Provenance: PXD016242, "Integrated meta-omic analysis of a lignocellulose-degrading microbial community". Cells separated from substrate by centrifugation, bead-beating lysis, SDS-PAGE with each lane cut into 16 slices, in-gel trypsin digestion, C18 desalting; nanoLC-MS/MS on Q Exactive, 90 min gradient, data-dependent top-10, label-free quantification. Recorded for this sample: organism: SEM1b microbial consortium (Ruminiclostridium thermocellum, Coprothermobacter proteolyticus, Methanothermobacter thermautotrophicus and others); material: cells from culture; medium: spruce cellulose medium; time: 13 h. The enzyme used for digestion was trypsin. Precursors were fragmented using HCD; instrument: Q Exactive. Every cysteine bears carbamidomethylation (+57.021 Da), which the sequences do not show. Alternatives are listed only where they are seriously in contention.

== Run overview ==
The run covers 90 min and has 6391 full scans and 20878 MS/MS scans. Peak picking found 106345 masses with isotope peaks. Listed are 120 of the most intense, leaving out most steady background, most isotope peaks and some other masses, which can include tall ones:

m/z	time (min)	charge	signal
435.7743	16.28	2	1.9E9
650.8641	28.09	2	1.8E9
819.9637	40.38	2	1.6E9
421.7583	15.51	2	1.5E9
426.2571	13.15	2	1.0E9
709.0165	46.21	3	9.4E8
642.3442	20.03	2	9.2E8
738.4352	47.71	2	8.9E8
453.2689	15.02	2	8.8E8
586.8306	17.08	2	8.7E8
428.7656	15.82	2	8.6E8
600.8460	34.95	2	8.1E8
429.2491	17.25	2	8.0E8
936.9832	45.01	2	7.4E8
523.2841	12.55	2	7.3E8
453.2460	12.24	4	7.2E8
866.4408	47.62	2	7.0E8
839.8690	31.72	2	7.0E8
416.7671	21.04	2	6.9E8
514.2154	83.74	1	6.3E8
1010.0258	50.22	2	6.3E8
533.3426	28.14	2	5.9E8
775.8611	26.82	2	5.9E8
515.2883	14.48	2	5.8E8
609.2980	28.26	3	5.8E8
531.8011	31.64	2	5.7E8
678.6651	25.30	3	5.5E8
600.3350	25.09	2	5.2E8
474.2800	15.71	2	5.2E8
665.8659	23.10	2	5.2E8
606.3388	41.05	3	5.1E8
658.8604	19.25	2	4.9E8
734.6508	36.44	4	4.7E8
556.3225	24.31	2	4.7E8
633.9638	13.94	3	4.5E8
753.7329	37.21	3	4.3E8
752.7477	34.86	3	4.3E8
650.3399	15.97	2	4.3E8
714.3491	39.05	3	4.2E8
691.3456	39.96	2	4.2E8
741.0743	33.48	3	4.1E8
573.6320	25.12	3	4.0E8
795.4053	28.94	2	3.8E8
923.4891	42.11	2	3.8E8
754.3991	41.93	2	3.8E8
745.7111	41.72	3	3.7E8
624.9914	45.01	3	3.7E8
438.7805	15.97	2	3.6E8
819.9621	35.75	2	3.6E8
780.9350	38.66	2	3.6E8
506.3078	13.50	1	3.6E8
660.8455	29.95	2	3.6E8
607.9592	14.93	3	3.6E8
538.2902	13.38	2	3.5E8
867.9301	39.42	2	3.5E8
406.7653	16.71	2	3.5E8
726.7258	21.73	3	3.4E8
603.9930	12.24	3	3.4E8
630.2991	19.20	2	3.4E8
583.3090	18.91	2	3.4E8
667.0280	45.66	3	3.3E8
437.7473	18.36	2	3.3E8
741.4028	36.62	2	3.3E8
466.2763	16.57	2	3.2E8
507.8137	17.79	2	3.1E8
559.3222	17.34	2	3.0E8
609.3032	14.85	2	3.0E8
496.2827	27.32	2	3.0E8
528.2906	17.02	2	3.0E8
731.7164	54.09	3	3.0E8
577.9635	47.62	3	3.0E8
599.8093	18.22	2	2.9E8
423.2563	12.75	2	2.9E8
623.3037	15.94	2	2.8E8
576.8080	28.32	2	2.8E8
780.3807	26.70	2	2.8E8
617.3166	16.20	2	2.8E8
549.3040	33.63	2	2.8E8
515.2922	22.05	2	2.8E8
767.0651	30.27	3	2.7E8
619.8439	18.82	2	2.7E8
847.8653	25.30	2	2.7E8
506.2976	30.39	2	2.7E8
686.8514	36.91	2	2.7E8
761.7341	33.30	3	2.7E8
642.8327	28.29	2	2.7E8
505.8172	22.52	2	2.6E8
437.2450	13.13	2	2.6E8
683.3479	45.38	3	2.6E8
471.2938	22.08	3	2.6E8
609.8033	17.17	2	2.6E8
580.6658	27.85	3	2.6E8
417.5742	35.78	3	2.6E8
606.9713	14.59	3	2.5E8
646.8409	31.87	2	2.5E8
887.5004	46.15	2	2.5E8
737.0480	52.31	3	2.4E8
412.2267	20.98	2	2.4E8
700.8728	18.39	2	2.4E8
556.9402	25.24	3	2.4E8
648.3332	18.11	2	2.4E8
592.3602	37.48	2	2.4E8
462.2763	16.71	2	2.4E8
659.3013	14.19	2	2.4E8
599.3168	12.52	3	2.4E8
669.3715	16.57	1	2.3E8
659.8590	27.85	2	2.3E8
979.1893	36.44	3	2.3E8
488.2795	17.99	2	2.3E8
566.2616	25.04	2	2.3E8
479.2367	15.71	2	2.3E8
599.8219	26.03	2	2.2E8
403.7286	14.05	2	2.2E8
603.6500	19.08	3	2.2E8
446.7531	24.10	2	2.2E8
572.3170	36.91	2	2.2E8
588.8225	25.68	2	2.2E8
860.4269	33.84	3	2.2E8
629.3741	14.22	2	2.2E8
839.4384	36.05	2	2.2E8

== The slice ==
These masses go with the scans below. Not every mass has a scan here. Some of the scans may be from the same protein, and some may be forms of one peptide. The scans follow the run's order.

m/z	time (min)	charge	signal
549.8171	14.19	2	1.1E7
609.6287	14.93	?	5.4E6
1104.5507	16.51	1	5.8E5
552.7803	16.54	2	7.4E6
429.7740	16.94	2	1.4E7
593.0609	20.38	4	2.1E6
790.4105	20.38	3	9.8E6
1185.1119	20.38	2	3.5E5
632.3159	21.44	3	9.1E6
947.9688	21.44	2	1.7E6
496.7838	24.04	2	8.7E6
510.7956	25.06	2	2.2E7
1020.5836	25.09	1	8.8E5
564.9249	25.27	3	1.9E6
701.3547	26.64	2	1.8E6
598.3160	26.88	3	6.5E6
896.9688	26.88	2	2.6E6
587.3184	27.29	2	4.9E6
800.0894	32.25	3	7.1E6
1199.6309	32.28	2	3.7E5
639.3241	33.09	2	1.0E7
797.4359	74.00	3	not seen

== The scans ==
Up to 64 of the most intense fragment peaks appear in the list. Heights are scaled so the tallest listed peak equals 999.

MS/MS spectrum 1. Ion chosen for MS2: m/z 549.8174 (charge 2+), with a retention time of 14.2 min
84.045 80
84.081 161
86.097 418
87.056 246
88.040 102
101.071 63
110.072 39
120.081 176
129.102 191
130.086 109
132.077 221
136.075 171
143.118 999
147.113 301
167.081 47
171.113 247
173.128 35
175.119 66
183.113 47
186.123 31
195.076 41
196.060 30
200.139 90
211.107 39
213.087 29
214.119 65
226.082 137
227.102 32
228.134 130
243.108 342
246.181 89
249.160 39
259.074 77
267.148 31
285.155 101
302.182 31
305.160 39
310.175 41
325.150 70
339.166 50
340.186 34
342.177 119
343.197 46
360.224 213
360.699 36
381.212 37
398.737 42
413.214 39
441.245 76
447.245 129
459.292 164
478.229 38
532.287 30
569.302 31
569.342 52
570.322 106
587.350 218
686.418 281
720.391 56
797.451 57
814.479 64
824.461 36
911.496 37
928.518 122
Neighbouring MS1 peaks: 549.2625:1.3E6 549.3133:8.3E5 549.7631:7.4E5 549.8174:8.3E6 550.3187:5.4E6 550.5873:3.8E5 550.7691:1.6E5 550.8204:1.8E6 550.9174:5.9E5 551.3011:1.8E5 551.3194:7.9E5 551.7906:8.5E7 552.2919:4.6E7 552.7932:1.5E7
Rank 1: GINQVQVNVK
Match probability: 99%
Interpreted peaks:
84.045: immonium Q-NH3
84.081: immonium K-NH3
86.097: immonium L/I
87.056: immonium N
101.071: immonium Q
129.102: y1-H2O
130.086: y1-NH3
143.118: a2
147.113: y1
171.113: b2
186.123: int(VN-CO)
200.139: int(IN-CO)
214.119: int(VN)
228.134: int(IN)
243.108: int(NQ)
246.181: y2
267.148: b3-H2O
285.155: b3
342.177: int(NQV)
343.197: y3-NH3
360.224: y3
413.214: b4
441.245: int(VQVN)
459.292: y4
570.322: y5-NH3
587.350: y5
686.418: y6
797.451: y7-NH3
814.479: y7
911.496: y8-NH3
928.518: y8

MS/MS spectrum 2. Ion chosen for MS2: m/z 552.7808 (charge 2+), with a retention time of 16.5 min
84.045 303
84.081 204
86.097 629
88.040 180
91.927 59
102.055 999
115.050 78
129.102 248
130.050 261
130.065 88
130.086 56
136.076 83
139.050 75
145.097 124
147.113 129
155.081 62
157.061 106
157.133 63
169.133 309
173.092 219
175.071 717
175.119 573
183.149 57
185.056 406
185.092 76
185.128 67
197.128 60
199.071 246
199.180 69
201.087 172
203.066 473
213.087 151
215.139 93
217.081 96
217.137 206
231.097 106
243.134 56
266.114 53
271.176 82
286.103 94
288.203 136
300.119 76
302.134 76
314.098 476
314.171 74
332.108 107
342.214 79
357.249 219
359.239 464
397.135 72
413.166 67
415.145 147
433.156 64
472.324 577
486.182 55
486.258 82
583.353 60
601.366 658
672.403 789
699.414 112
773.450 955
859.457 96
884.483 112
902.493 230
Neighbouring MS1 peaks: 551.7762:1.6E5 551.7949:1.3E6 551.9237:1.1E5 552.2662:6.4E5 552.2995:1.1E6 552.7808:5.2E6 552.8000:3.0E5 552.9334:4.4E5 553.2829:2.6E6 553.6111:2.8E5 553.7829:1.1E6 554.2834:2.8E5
Rank 1: DSETAEIAIR
Match probability: 99%
Interpreted peaks:
84.045: immonium E-H2O
86.097: immonium L/I
88.040: a1
102.055: immonium E
145.097: int(TA-CO)
155.081: int(TA-H2O)
157.133: int(IA-CO)
173.092: int(TA)
175.071: a2
175.119: y1
185.056: b2-H2O
185.128: int(IA)
199.071: int(SE-H2O)
201.087: int(AE)
203.066: b2
213.087: int(ET-H2O)
215.139: int(EI-CO)
217.081: int(SE)
231.097: int(ET)
243.134: int(EI)
271.176: y2-NH3
288.203: y2
302.134: int(ETA)
314.098: b3-H2O
314.171: int(AEI)
332.108: b3
342.214: y3-NH3
359.239: y3
415.145: b4-H2O
433.156: b4
472.324: y4
486.182: b5-H2O
486.258: y9-H2O++
583.353: y5-H2O
601.366: y5
672.403: y6
773.450: y7
884.483: y8-H2O
902.493: y8

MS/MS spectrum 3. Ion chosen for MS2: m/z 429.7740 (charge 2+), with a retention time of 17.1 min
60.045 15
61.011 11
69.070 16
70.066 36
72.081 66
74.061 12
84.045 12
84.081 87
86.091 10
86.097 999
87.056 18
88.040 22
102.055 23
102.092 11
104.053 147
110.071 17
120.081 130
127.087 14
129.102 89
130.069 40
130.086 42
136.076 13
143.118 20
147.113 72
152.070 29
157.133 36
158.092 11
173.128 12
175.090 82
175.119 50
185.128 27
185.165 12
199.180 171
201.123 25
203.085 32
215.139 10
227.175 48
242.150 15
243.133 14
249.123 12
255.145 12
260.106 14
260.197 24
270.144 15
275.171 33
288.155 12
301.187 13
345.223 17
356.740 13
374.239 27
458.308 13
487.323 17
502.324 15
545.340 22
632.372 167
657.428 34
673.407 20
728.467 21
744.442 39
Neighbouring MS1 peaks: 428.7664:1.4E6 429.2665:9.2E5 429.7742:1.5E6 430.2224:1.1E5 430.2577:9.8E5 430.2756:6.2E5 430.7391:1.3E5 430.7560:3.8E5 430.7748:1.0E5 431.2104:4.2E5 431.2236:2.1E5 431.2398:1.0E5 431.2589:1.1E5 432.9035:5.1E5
Rank 1: ILSSIVAR
Match probability: 80%
Interpreted peaks:
60.045: immonium S
72.081: immonium V
86.097: immonium L/I
158.092: y1-NH3
173.128: int(LS-CO)
175.119: y1
199.180: a2
201.123: int(LS)
227.175: b2
270.144: int(LSS-H2O)
288.155: int(LSS)
345.223: y3
458.308: y4
545.340: y5
632.372: y6

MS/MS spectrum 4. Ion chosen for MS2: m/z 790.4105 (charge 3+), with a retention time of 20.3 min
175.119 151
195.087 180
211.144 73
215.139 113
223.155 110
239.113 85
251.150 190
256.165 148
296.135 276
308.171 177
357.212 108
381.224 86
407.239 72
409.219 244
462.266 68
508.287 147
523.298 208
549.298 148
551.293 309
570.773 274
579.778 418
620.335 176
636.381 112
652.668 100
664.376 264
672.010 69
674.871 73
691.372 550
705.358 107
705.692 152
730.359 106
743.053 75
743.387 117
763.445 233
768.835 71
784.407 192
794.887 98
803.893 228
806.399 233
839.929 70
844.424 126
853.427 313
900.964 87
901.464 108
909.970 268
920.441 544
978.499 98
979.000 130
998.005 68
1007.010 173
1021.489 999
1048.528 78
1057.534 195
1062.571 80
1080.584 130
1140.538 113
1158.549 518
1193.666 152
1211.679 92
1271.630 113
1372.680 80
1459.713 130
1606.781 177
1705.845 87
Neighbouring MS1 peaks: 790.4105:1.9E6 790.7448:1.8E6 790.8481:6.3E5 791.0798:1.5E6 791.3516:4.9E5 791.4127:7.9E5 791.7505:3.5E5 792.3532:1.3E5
Rank 1: AAITGHLVFSTLHTNDAASSVTR
Match probability: 99%
Interpreted peaks:
175.119: y1
195.087: int(GH)
215.139: int(IT)
223.155: int(HL-CO)
239.113: int(HT)
251.150: int(HL)
256.165: b3
296.135: int(TGH)
308.171: int(GHL)
357.212: b4
407.239: int(GHLV)
409.219: int(ITGH)
462.266: y4
523.298: a6
549.298: y5
551.293: b6
570.773: y11-H2O++
579.778: y11++
620.335: y6
636.381: a7
664.376: b7
674.871: b13++
691.372: y7
705.358: y20+++
705.692: y20+++ isotope
730.359: y14++
743.053: y21+++
743.387: y21+++ isotope
763.445: b8
784.407: precursor-H2O+++
794.887: y15-H2O++
803.893: y15++
806.399: y8
839.929: b16++
844.424: y16-H2O++
853.427: y16++
900.964: y17-H2O++
901.464: y17-NH3++
909.970: y17++
920.441: y9
978.499: y18++
979.000: y18++ isotope
998.005: b20++
1007.010: y19++
1021.489: y10
1048.528: y20-H2O++
1057.534: y20++
1080.584: b11-H2O
1140.538: y11-H2O
1158.549: y11
1193.666: b12-H2O
1211.679: b12
1271.630: y12
1372.680: y13
1459.713: y14
1606.781: y15
1705.845: y16

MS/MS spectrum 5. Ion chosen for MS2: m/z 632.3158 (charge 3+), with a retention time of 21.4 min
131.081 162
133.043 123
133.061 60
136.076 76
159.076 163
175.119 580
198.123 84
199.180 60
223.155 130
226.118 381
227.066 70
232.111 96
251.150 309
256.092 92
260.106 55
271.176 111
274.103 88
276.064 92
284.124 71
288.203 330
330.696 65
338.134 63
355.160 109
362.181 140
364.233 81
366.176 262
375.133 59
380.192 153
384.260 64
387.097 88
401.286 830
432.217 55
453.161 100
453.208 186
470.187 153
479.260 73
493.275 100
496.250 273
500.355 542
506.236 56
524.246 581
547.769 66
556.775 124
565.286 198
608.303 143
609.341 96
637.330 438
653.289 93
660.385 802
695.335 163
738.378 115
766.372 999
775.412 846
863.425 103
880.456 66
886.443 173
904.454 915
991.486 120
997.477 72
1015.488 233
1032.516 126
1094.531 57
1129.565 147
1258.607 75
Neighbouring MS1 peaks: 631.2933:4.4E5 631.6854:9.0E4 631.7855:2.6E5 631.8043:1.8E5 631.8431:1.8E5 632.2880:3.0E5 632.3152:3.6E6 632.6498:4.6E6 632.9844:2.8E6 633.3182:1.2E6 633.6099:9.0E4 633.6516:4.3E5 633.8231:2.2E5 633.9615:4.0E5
Rank 1: ASDIHIEPQEDCVLIR
Match probability: 99%
Interpreted peaks:
131.081: a2
133.043: immonium C(cam)
159.076: b2
175.119: y1
198.123: int(PQ-CO)
223.155: int(IH-CO)
226.118: int(PQ)
232.111: int(CV-CO)
251.150: int(IH)
256.092: b3-H2O
260.106: int(CV)
271.176: y2-NH3
274.103: b3
276.064: int(DC)
288.203: y2
330.696: y5++
355.160: int(EPQ)
362.181: int(HIE-H2O)
364.233: int(IHI)
366.176: int(DIH)
375.133: int(DCV)
380.192: int(HIE)
384.260: y3-NH3
401.286: y3
432.217: b8++
453.208: int(SDIH)
470.187: int(PQED)
479.260: int(DIHI)
493.275: int(IHIE)
496.250: b9++
500.355: y4
506.236: b5-H2O
524.246: b5
556.775: y9-NH3++
565.286: y9++
637.330: b6
660.385: y5
738.378: a7
766.372: b7
775.412: y6
863.425: b8
886.443: y7-H2O
904.454: y7
991.486: b9
1015.488: y8-NH3
1032.516: y8
1129.565: y9
1258.607: y10

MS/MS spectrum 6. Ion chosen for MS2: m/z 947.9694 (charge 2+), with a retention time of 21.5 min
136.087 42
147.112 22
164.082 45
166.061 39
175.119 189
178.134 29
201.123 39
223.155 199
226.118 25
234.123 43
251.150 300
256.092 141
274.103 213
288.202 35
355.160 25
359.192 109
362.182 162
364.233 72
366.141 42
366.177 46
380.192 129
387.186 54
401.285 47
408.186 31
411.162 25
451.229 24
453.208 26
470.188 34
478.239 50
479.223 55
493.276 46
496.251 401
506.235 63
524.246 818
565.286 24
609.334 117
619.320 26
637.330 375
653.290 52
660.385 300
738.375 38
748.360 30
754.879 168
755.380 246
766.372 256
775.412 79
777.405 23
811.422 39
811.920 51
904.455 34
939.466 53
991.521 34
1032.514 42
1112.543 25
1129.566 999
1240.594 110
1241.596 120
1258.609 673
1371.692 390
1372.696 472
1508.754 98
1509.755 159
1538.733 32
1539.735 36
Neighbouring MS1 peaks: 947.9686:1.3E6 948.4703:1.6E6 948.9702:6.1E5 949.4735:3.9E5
Same neutral mass as scan 5, in a different charge state and at about the same time. Recurring here: scan 5's y3, y5, y6, y7, y8, y9, y9++ and y10.
Rank 1: ASDIHIEPQEDCVLIR
Match probability: 99%
Interpreted peaks:
175.119: y1
223.155: int(IH-CO)
226.118: int(PQ)
251.150: int(IH)
256.092: b3-H2O
274.103: b3
288.202: y2
355.160: int(EPQ)
359.192: a4
362.182: int(HIE-H2O)
364.233: int(IHI)
366.177: int(DIH)
380.192: int(HIE)
387.186: b4
401.285: y3
453.208: int(SDIH)
470.188: int(PQED)
493.276: int(IHIE)
496.251: a5
506.235: b5-H2O
524.246: b5
565.286: y9++
609.334: a6
619.320: b6-H2O
637.330: b6
660.385: y5
738.375: a7
748.360: b7-H2O
754.879: y12++
755.380: y12++ isotope
766.372: b7
775.412: y6
811.422: y13++
811.920: y13++ isotope
904.455: y7
1032.514: y8
1112.543: y9-NH3
1129.566: y9
1240.594: y10-H2O
1241.596: y10-H2O isotope
1258.609: y10
1371.692: y11
1372.696: y11 isotope
1508.754: y12
1509.755: y12 isotope

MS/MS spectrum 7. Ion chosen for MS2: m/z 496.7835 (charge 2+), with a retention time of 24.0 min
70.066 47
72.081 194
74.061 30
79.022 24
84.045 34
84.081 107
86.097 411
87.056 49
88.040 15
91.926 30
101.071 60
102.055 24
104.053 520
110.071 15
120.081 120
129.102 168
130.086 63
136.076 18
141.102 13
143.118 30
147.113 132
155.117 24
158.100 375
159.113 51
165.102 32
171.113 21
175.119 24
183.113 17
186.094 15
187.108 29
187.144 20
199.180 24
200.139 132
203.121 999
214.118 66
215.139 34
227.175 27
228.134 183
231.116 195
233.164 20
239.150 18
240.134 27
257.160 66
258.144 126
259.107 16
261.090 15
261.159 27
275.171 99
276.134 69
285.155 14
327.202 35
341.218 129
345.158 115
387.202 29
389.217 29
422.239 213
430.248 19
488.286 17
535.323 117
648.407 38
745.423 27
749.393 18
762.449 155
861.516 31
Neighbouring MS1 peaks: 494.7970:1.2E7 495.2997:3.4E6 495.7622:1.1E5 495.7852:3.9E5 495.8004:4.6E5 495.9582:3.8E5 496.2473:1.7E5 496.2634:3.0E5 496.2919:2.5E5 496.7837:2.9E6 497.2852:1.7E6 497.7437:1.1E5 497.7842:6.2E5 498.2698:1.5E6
Rank 1: MVNIIFQK
Match probability: 99%
Interpreted peaks:
72.081: immonium V
84.045: immonium Q-NH3
84.081: immonium K-NH3
86.097: immonium L/I
87.056: immonium N
101.071: immonium Q
104.053: immonium M
120.081: immonium F
129.102: y1-H2O
130.086: y1-NH3
147.113: y1
199.180: int(II-CO)
200.139: int(NI-CO)
203.121: a2
214.118: int(VN)
227.175: int(II)
228.134: int(NI)
231.116: b2
233.164: int(IF-CO)
257.160: y2-H2O
258.144: y2-NH3
261.159: int(IF)
275.171: y2
276.134: int(FQ)
327.202: int(VNI)
341.218: int(NII)
345.158: b3
389.217: int(IFQ)
422.239: y3
488.286: int(NIIF)
535.323: y4
648.407: y5
745.423: y6-NH3
762.449: y6
861.516: y7

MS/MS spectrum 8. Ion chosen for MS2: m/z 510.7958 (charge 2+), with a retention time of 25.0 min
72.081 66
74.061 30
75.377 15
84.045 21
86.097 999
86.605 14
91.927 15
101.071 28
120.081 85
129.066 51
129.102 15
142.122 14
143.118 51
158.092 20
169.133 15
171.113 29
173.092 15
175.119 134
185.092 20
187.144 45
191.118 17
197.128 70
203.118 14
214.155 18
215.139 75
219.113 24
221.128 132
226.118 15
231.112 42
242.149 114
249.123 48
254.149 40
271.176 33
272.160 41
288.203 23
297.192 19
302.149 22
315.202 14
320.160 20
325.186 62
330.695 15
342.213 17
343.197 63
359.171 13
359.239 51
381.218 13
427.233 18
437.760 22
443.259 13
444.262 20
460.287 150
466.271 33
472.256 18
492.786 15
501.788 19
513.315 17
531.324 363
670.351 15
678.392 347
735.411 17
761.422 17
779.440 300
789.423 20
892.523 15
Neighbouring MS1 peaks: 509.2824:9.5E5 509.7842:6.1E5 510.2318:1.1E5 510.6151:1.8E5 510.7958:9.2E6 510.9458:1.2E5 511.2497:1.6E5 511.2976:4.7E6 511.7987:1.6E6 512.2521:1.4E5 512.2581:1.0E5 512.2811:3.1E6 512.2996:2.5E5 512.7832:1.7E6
Rank 1: AGLTFATALR
Match probability: 99%
Interpreted peaks:
74.061: immonium T
86.097: immonium L/I
101.071: a2
120.081: immonium F
129.066: b2
143.118: int(GL-CO)
158.092: y1-NH3
171.113: int(GL)
173.092: int(AT)
175.119: y1
187.144: int(LT-CO)
191.118: int(FA-CO)
197.128: int(LT-H2O)
214.155: a3
215.139: int(LT)
219.113: int(FA)
221.128: int(TF-CO)
231.112: int(TF-H2O)
242.149: b3
249.123: int(TF)
254.149: int(GLT-H2O)
271.176: y2-NH3
272.160: int(GLT)
288.203: y2
302.149: int(TFA-H2O)
315.202: a4
320.160: int(TFA)
325.186: b4-H2O
330.695: y6-H2O++
342.213: y3-NH3
343.197: b4
359.239: y3
381.218: y7-H2O++
437.760: y8-H2O++
443.259: y4-NH3
460.287: y4
466.271: y9-H2O++
472.256: b5-H2O
501.788: precursor-H2O++
513.315: y5-H2O
531.324: y5
678.392: y6
761.422: y7-H2O
779.440: y7
892.523: y8

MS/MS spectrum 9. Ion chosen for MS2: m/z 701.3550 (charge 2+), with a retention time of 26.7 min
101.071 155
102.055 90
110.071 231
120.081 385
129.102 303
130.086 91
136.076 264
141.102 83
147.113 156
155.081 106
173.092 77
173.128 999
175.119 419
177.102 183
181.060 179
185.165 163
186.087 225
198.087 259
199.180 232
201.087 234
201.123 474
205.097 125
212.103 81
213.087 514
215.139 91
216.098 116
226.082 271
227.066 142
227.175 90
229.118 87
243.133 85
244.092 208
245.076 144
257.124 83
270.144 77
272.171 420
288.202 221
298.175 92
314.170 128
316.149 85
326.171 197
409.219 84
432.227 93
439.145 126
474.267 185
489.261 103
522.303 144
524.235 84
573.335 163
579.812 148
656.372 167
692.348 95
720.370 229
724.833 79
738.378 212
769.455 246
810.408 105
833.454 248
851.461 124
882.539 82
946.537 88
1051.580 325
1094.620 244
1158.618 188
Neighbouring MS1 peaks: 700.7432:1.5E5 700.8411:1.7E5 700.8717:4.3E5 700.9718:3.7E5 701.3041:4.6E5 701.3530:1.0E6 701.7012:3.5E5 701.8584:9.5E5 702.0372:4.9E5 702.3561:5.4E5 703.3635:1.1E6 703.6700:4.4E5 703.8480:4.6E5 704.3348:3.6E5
Rank 1: QDPDIIM[Oxidation]VGEIR
Match probability: 99%
Interpreted peaks:
101.071: a1
102.055: immonium E
175.119: y1
216.098: a2
226.082: b2-H2O
227.066: b2-NH3
244.092: b2
288.202: y2
326.171: int(PDI)
439.145: b4-NH3
474.267: y4
573.335: y5
579.812: y10++
656.372: y6-CH4SO
692.348: precursor-H2O++
720.370: y6
769.455: y7-CH4SO
833.454: y7
882.539: y8-CH4SO
946.537: y8
1094.620: y10-CH4SO
1158.618: y10

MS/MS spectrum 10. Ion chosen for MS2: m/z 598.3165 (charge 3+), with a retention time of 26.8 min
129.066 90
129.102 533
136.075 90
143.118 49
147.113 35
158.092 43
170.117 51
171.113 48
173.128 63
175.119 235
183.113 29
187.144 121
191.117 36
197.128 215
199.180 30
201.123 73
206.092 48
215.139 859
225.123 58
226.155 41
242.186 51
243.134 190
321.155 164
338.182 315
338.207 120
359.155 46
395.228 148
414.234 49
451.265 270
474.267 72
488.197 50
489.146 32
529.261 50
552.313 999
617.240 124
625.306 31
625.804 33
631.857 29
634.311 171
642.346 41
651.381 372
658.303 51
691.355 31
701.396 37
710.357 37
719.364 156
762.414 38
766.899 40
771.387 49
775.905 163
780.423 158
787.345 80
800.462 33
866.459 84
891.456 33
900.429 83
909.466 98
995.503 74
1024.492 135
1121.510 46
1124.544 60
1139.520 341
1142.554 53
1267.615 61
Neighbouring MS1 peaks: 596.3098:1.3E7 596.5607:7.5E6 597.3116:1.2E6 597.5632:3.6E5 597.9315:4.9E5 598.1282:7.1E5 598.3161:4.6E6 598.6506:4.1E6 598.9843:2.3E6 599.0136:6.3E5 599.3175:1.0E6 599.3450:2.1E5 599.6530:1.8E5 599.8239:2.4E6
Rank 1: EILGLKDDEEVTIYR
Match probability: 99%
Interpreted peaks:
136.075: immonium Y
143.118: int(LG-CO)
158.092: y1-NH3
171.113: int(LG)
173.128: int(VT-CO)
175.119: y1
183.113: int(VT-H2O)
201.123: int(VT)
215.139: a2
225.123: b2-H2O
242.186: int(LK)
243.134: b2
321.155: y2-NH3
338.182: y2
338.207: b3-H2O
359.155: int(KDD)
395.228: b4-H2O
414.234: int(GLKD)
451.265: y3
488.197: int(KDDE)
489.146: int(DDEE)
552.313: y4
625.306: y10-H2O++
625.804: y10-H2O++ isotope
634.311: y10++
651.381: y5
710.357: y12-H2O++
719.364: y12++
762.414: y6-H2O
766.899: y13-H2O++
775.905: y13++
780.423: y6
866.459: b8-H2O
891.456: y7-H2O
909.466: y7
995.503: b9-H2O
1024.492: y8
1121.510: y9-H2O
1124.544: b10-H2O
1139.520: y9
1142.554: b10
1267.615: y10

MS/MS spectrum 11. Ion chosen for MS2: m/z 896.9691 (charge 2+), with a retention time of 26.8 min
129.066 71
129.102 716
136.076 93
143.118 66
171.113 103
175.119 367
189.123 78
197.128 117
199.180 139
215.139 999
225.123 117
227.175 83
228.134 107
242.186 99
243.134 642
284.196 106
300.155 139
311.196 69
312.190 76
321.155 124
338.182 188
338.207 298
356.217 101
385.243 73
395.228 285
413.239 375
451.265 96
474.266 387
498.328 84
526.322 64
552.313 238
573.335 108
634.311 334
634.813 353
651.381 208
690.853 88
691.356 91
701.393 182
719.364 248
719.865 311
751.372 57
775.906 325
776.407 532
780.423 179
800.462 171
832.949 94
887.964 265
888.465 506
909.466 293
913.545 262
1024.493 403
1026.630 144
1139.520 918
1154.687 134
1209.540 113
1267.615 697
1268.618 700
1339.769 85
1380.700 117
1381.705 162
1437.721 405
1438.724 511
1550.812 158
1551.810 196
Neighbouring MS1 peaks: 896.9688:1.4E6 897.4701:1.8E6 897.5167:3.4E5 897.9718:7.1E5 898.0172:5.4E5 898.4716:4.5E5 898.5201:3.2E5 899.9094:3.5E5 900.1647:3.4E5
Same neutral mass as scan 10, at another charge and at about the same time. Recurring here: scan 10's y6, y7, y8, y9, y10, y10++, y12++ and y13++.
Rank 1: EILGLKDDEEVTIYR
Match probability: 99%
Interpreted peaks:
136.076: immonium Y
143.118: int(LG-CO)
171.113: int(LG)
175.119: y1
215.139: a2
225.123: b2-H2O
242.186: int(LK)
243.134: b2
284.196: int(ILG)
321.155: y2-NH3
338.182: y2
338.207: b3-H2O
356.217: b3
385.243: a4
395.228: b4-H2O
413.239: b4
451.265: y3
498.328: a5
526.322: b5
552.313: y4
634.311: y10++
634.813: y10++ isotope
651.381: y5
690.853: y11++
691.356: y11++ isotope
719.364: y12++
719.865: b13-NH3++
775.906: y13++
776.407: y13++ isotope
780.423: y6
887.964: precursor-H2O++
888.465: precursor-H2O++ isotope
909.466: y7
1024.493: y8
1139.520: y9
1267.615: y10
1268.618: y10 isotope
1380.700: y11
1381.705: y11 isotope
1437.721: y12
1438.724: b13-NH3
1550.812: y13
1551.810: y13 isotope
Probably mixed in: LINNGQQILVQVPTTR, 2+, precursor 897.51. Ions: b2 227.175, y4 474.266, y5 573.335, y6 701.393, y7 800.462, y8 913.545, y9 1026.630, y10 1154.687, y12 1339.769

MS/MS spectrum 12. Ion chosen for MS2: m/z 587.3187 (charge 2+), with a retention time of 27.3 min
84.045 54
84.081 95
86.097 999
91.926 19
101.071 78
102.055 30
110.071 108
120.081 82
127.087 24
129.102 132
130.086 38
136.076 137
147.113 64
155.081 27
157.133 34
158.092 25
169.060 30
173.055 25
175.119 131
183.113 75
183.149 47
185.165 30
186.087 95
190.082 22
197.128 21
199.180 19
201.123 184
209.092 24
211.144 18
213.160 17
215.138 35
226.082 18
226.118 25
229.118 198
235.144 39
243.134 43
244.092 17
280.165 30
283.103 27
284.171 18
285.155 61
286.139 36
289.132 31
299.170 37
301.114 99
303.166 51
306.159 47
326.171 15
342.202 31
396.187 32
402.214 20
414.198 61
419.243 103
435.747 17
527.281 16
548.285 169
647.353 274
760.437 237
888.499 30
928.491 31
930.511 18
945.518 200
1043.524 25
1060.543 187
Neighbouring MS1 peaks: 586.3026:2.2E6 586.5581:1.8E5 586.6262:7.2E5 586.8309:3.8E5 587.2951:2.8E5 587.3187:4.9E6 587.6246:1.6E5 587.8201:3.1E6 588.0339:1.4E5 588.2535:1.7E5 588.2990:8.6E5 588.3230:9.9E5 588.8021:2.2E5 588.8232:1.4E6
Rank 1: IDGQLVEIMR
Match probability: 99%
Interpreted peaks:
84.045: immonium E-H2O
86.097: immonium L/I
101.071: immonium Q
102.055: immonium E
158.092: y1-NH3
173.055: int(DG)
175.119: y1
185.165: int(LV-CO)
186.087: int(GQ)
201.123: a2
213.160: int(LV)
215.138: int(EI-CO)
229.118: b2
243.134: int(EI)
286.139: b3
289.132: y2-NH3
299.170: int(GQL)
301.114: int(DGQ)
306.159: y2
342.202: int(LVE)
396.187: b4-H2O
402.214: y3-NH3
414.198: b4
419.243: y3
435.747: y7-H2O++
527.281: b5
548.285: y4
647.353: y5
760.437: y6
888.499: y7
928.491: y8-NH3
945.518: y8
1043.524: y9-NH3
1060.543: y9

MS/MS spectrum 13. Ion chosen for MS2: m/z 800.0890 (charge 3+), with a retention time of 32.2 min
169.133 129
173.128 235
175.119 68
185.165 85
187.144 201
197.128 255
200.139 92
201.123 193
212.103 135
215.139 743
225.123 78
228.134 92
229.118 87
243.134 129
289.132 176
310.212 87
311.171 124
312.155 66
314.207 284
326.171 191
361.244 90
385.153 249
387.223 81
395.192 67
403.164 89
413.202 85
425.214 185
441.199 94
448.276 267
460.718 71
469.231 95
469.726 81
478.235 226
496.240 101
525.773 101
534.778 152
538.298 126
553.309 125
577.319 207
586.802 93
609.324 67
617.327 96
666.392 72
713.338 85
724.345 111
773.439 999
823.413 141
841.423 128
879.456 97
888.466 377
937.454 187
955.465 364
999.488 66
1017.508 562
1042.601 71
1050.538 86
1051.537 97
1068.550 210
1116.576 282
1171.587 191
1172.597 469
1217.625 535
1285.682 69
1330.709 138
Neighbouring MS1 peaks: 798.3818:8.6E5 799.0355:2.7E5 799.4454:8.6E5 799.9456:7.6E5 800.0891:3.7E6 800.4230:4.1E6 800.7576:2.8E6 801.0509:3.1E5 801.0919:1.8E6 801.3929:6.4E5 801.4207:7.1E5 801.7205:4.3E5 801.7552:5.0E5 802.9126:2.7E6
Rank 1: ELCKPNVNILTVEDPVESTIK
Match probability: 99%
Interpreted peaks:
169.133: int(PV-CO)
173.128: int(TV-CO)
197.128: int(PV)
200.139: int(NI-CO)
201.123: int(TV)
212.103: int(PN)
215.139: a2
225.123: b2-H2O
228.134: int(NI)
229.118: int(VE)
243.134: b2
289.132: int(CK)
311.171: int(PNV)
312.155: int(DPV)
314.207: int(LTV)
326.171: int(PVE)
361.244: y3
385.153: b3-H2O
387.223: y7++
403.164: b3
413.202: int(PVES)
425.214: int(PNVN)
441.199: int(VEDP)
448.276: y4
469.231: b8-H2O++
469.726: b8-NH3++
478.235: b8++
525.773: b9-H2O++
534.778: b9++
538.298: int(PNVNI)
577.319: y5
724.345: b6-H2O
773.439: y7
823.413: b7-H2O
841.423: b7
888.466: y8
937.454: b8-H2O
955.465: b8
1017.508: y9
1050.538: b9-H2O
1051.537: b9-H2O isotope
1068.550: b9
1116.576: y10
1217.625: y11
1330.709: y12

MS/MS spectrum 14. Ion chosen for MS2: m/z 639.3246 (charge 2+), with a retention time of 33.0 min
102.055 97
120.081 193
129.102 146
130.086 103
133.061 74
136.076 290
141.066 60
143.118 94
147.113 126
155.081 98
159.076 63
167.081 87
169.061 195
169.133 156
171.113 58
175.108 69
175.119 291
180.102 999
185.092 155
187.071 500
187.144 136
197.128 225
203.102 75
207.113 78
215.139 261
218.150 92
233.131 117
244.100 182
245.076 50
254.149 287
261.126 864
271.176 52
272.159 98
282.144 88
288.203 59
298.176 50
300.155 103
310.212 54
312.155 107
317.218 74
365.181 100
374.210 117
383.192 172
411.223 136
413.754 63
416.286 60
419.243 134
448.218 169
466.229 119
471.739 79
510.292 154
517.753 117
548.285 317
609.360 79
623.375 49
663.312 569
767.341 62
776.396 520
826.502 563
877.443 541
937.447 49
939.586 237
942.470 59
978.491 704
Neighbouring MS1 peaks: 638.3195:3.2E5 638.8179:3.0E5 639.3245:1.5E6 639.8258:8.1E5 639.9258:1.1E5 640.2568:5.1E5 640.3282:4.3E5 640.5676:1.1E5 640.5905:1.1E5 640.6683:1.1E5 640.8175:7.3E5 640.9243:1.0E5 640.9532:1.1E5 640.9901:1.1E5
Rank 1: EGITTIDEMLR
Match probability: 99%
Interpreted peaks:
102.055: a1
159.076: a2
169.061: b2-H2O
175.119: y1
187.071: b2
271.176: y2-NH3
272.159: a3
282.144: b3-H2O
288.203: y2
300.155: b3
383.192: b4-H2O
419.243: y3
548.285: y4
663.312: y5
776.396: y6
877.443: y7
978.491: y8

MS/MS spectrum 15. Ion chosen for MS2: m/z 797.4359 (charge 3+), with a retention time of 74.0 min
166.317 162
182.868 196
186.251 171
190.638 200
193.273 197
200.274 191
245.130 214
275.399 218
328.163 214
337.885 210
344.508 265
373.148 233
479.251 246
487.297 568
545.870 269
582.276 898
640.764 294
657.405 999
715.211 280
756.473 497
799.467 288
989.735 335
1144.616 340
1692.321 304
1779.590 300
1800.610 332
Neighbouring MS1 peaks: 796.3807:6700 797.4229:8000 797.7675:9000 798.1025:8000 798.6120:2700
Rank 1: MIDM[Oxidation]GIEPFLLSSALVGLIAQR
Match probability: 55%
Interpreted peaks:
245.130: b2
487.297: y4
657.405: y6
756.473: y7

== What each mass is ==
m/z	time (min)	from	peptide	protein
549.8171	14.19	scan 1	GINQVQVNVK	Type II secretion system protein E (A3DEG0)
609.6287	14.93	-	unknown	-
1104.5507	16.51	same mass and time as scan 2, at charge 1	DSETAEIAIR	Type II secretion system protein E (A3DEG0)
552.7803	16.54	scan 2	DSETAEIAIR	Type II secretion system protein E (A3DEG0)
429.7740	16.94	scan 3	ILSSIVAR (uncertain)	Type II secretion system protein E (A3DEG0), if the peptide is right
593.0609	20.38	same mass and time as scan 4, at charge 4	AAITGHLVFSTLHTNDAASSVTR	Type II secretion system protein E (A3DEG0)
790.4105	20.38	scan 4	AAITGHLVFSTLHTNDAASSVTR	Type II secretion system protein E (A3DEG0)
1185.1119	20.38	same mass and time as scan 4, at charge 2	AAITGHLVFSTLHTNDAASSVTR	Type II secretion system protein E (A3DEG0)
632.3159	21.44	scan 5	ASDIHIEPQEDCVLIR	Type II secretion system protein E (A3DEG0)
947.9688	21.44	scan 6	ASDIHIEPQEDCVLIR	Type II secretion system protein E (A3DEG0)
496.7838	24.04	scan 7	MVNIIFQK	Type II secretion system protein E (A3DEG0)
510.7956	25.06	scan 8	AGLTFATALR	Type II secretion system protein E (A3DEG0)
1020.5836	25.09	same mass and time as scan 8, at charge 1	AGLTFATALR	Type II secretion system protein E (A3DEG0)
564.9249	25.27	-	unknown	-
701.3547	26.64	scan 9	QDPDIIM[Oxidation]VGEIR	Type II secretion system protein E (A3DEG0)
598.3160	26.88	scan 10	EILGLKDDEEVTIYR	Type II secretion system protein E (A3DEG0)
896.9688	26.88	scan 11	EILGLKDDEEVTIYR	Type II secretion system protein E (A3DEG0)
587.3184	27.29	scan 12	IDGQLVEIMR	Type II secretion system protein E (A3DEG0)
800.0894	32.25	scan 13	ELCKPNVNILTVEDPVESTIK	Type II secretion system protein E (A3DEG0)
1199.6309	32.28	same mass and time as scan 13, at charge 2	ELCKPNVNILTVEDPVESTIK	Type II secretion system protein E (A3DEG0)
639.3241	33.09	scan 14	EGITTIDEMLR	Type II secretion system protein E (A3DEG0)
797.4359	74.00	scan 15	MIDM[Oxidation]GIEPFLLSSALVGLIAQR (uncertain)	Type II secretion system protein E (A3DEG0), if the peptide is right

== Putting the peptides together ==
- Scans 1, 2, 4, 5, 6, 7, 8, 9, 10, 11, 12, 13 and 14: 11 peptides of Type II secretion system protein E (Cthe_1107, A3DEG0, Acetivibrio thermocellus). These scans cover residues 408-415, 421-436, 439-448, 562-602, 607-651, 694-708 and 771-781 of its 787 residues. Scans 3 and 15 may belong here too.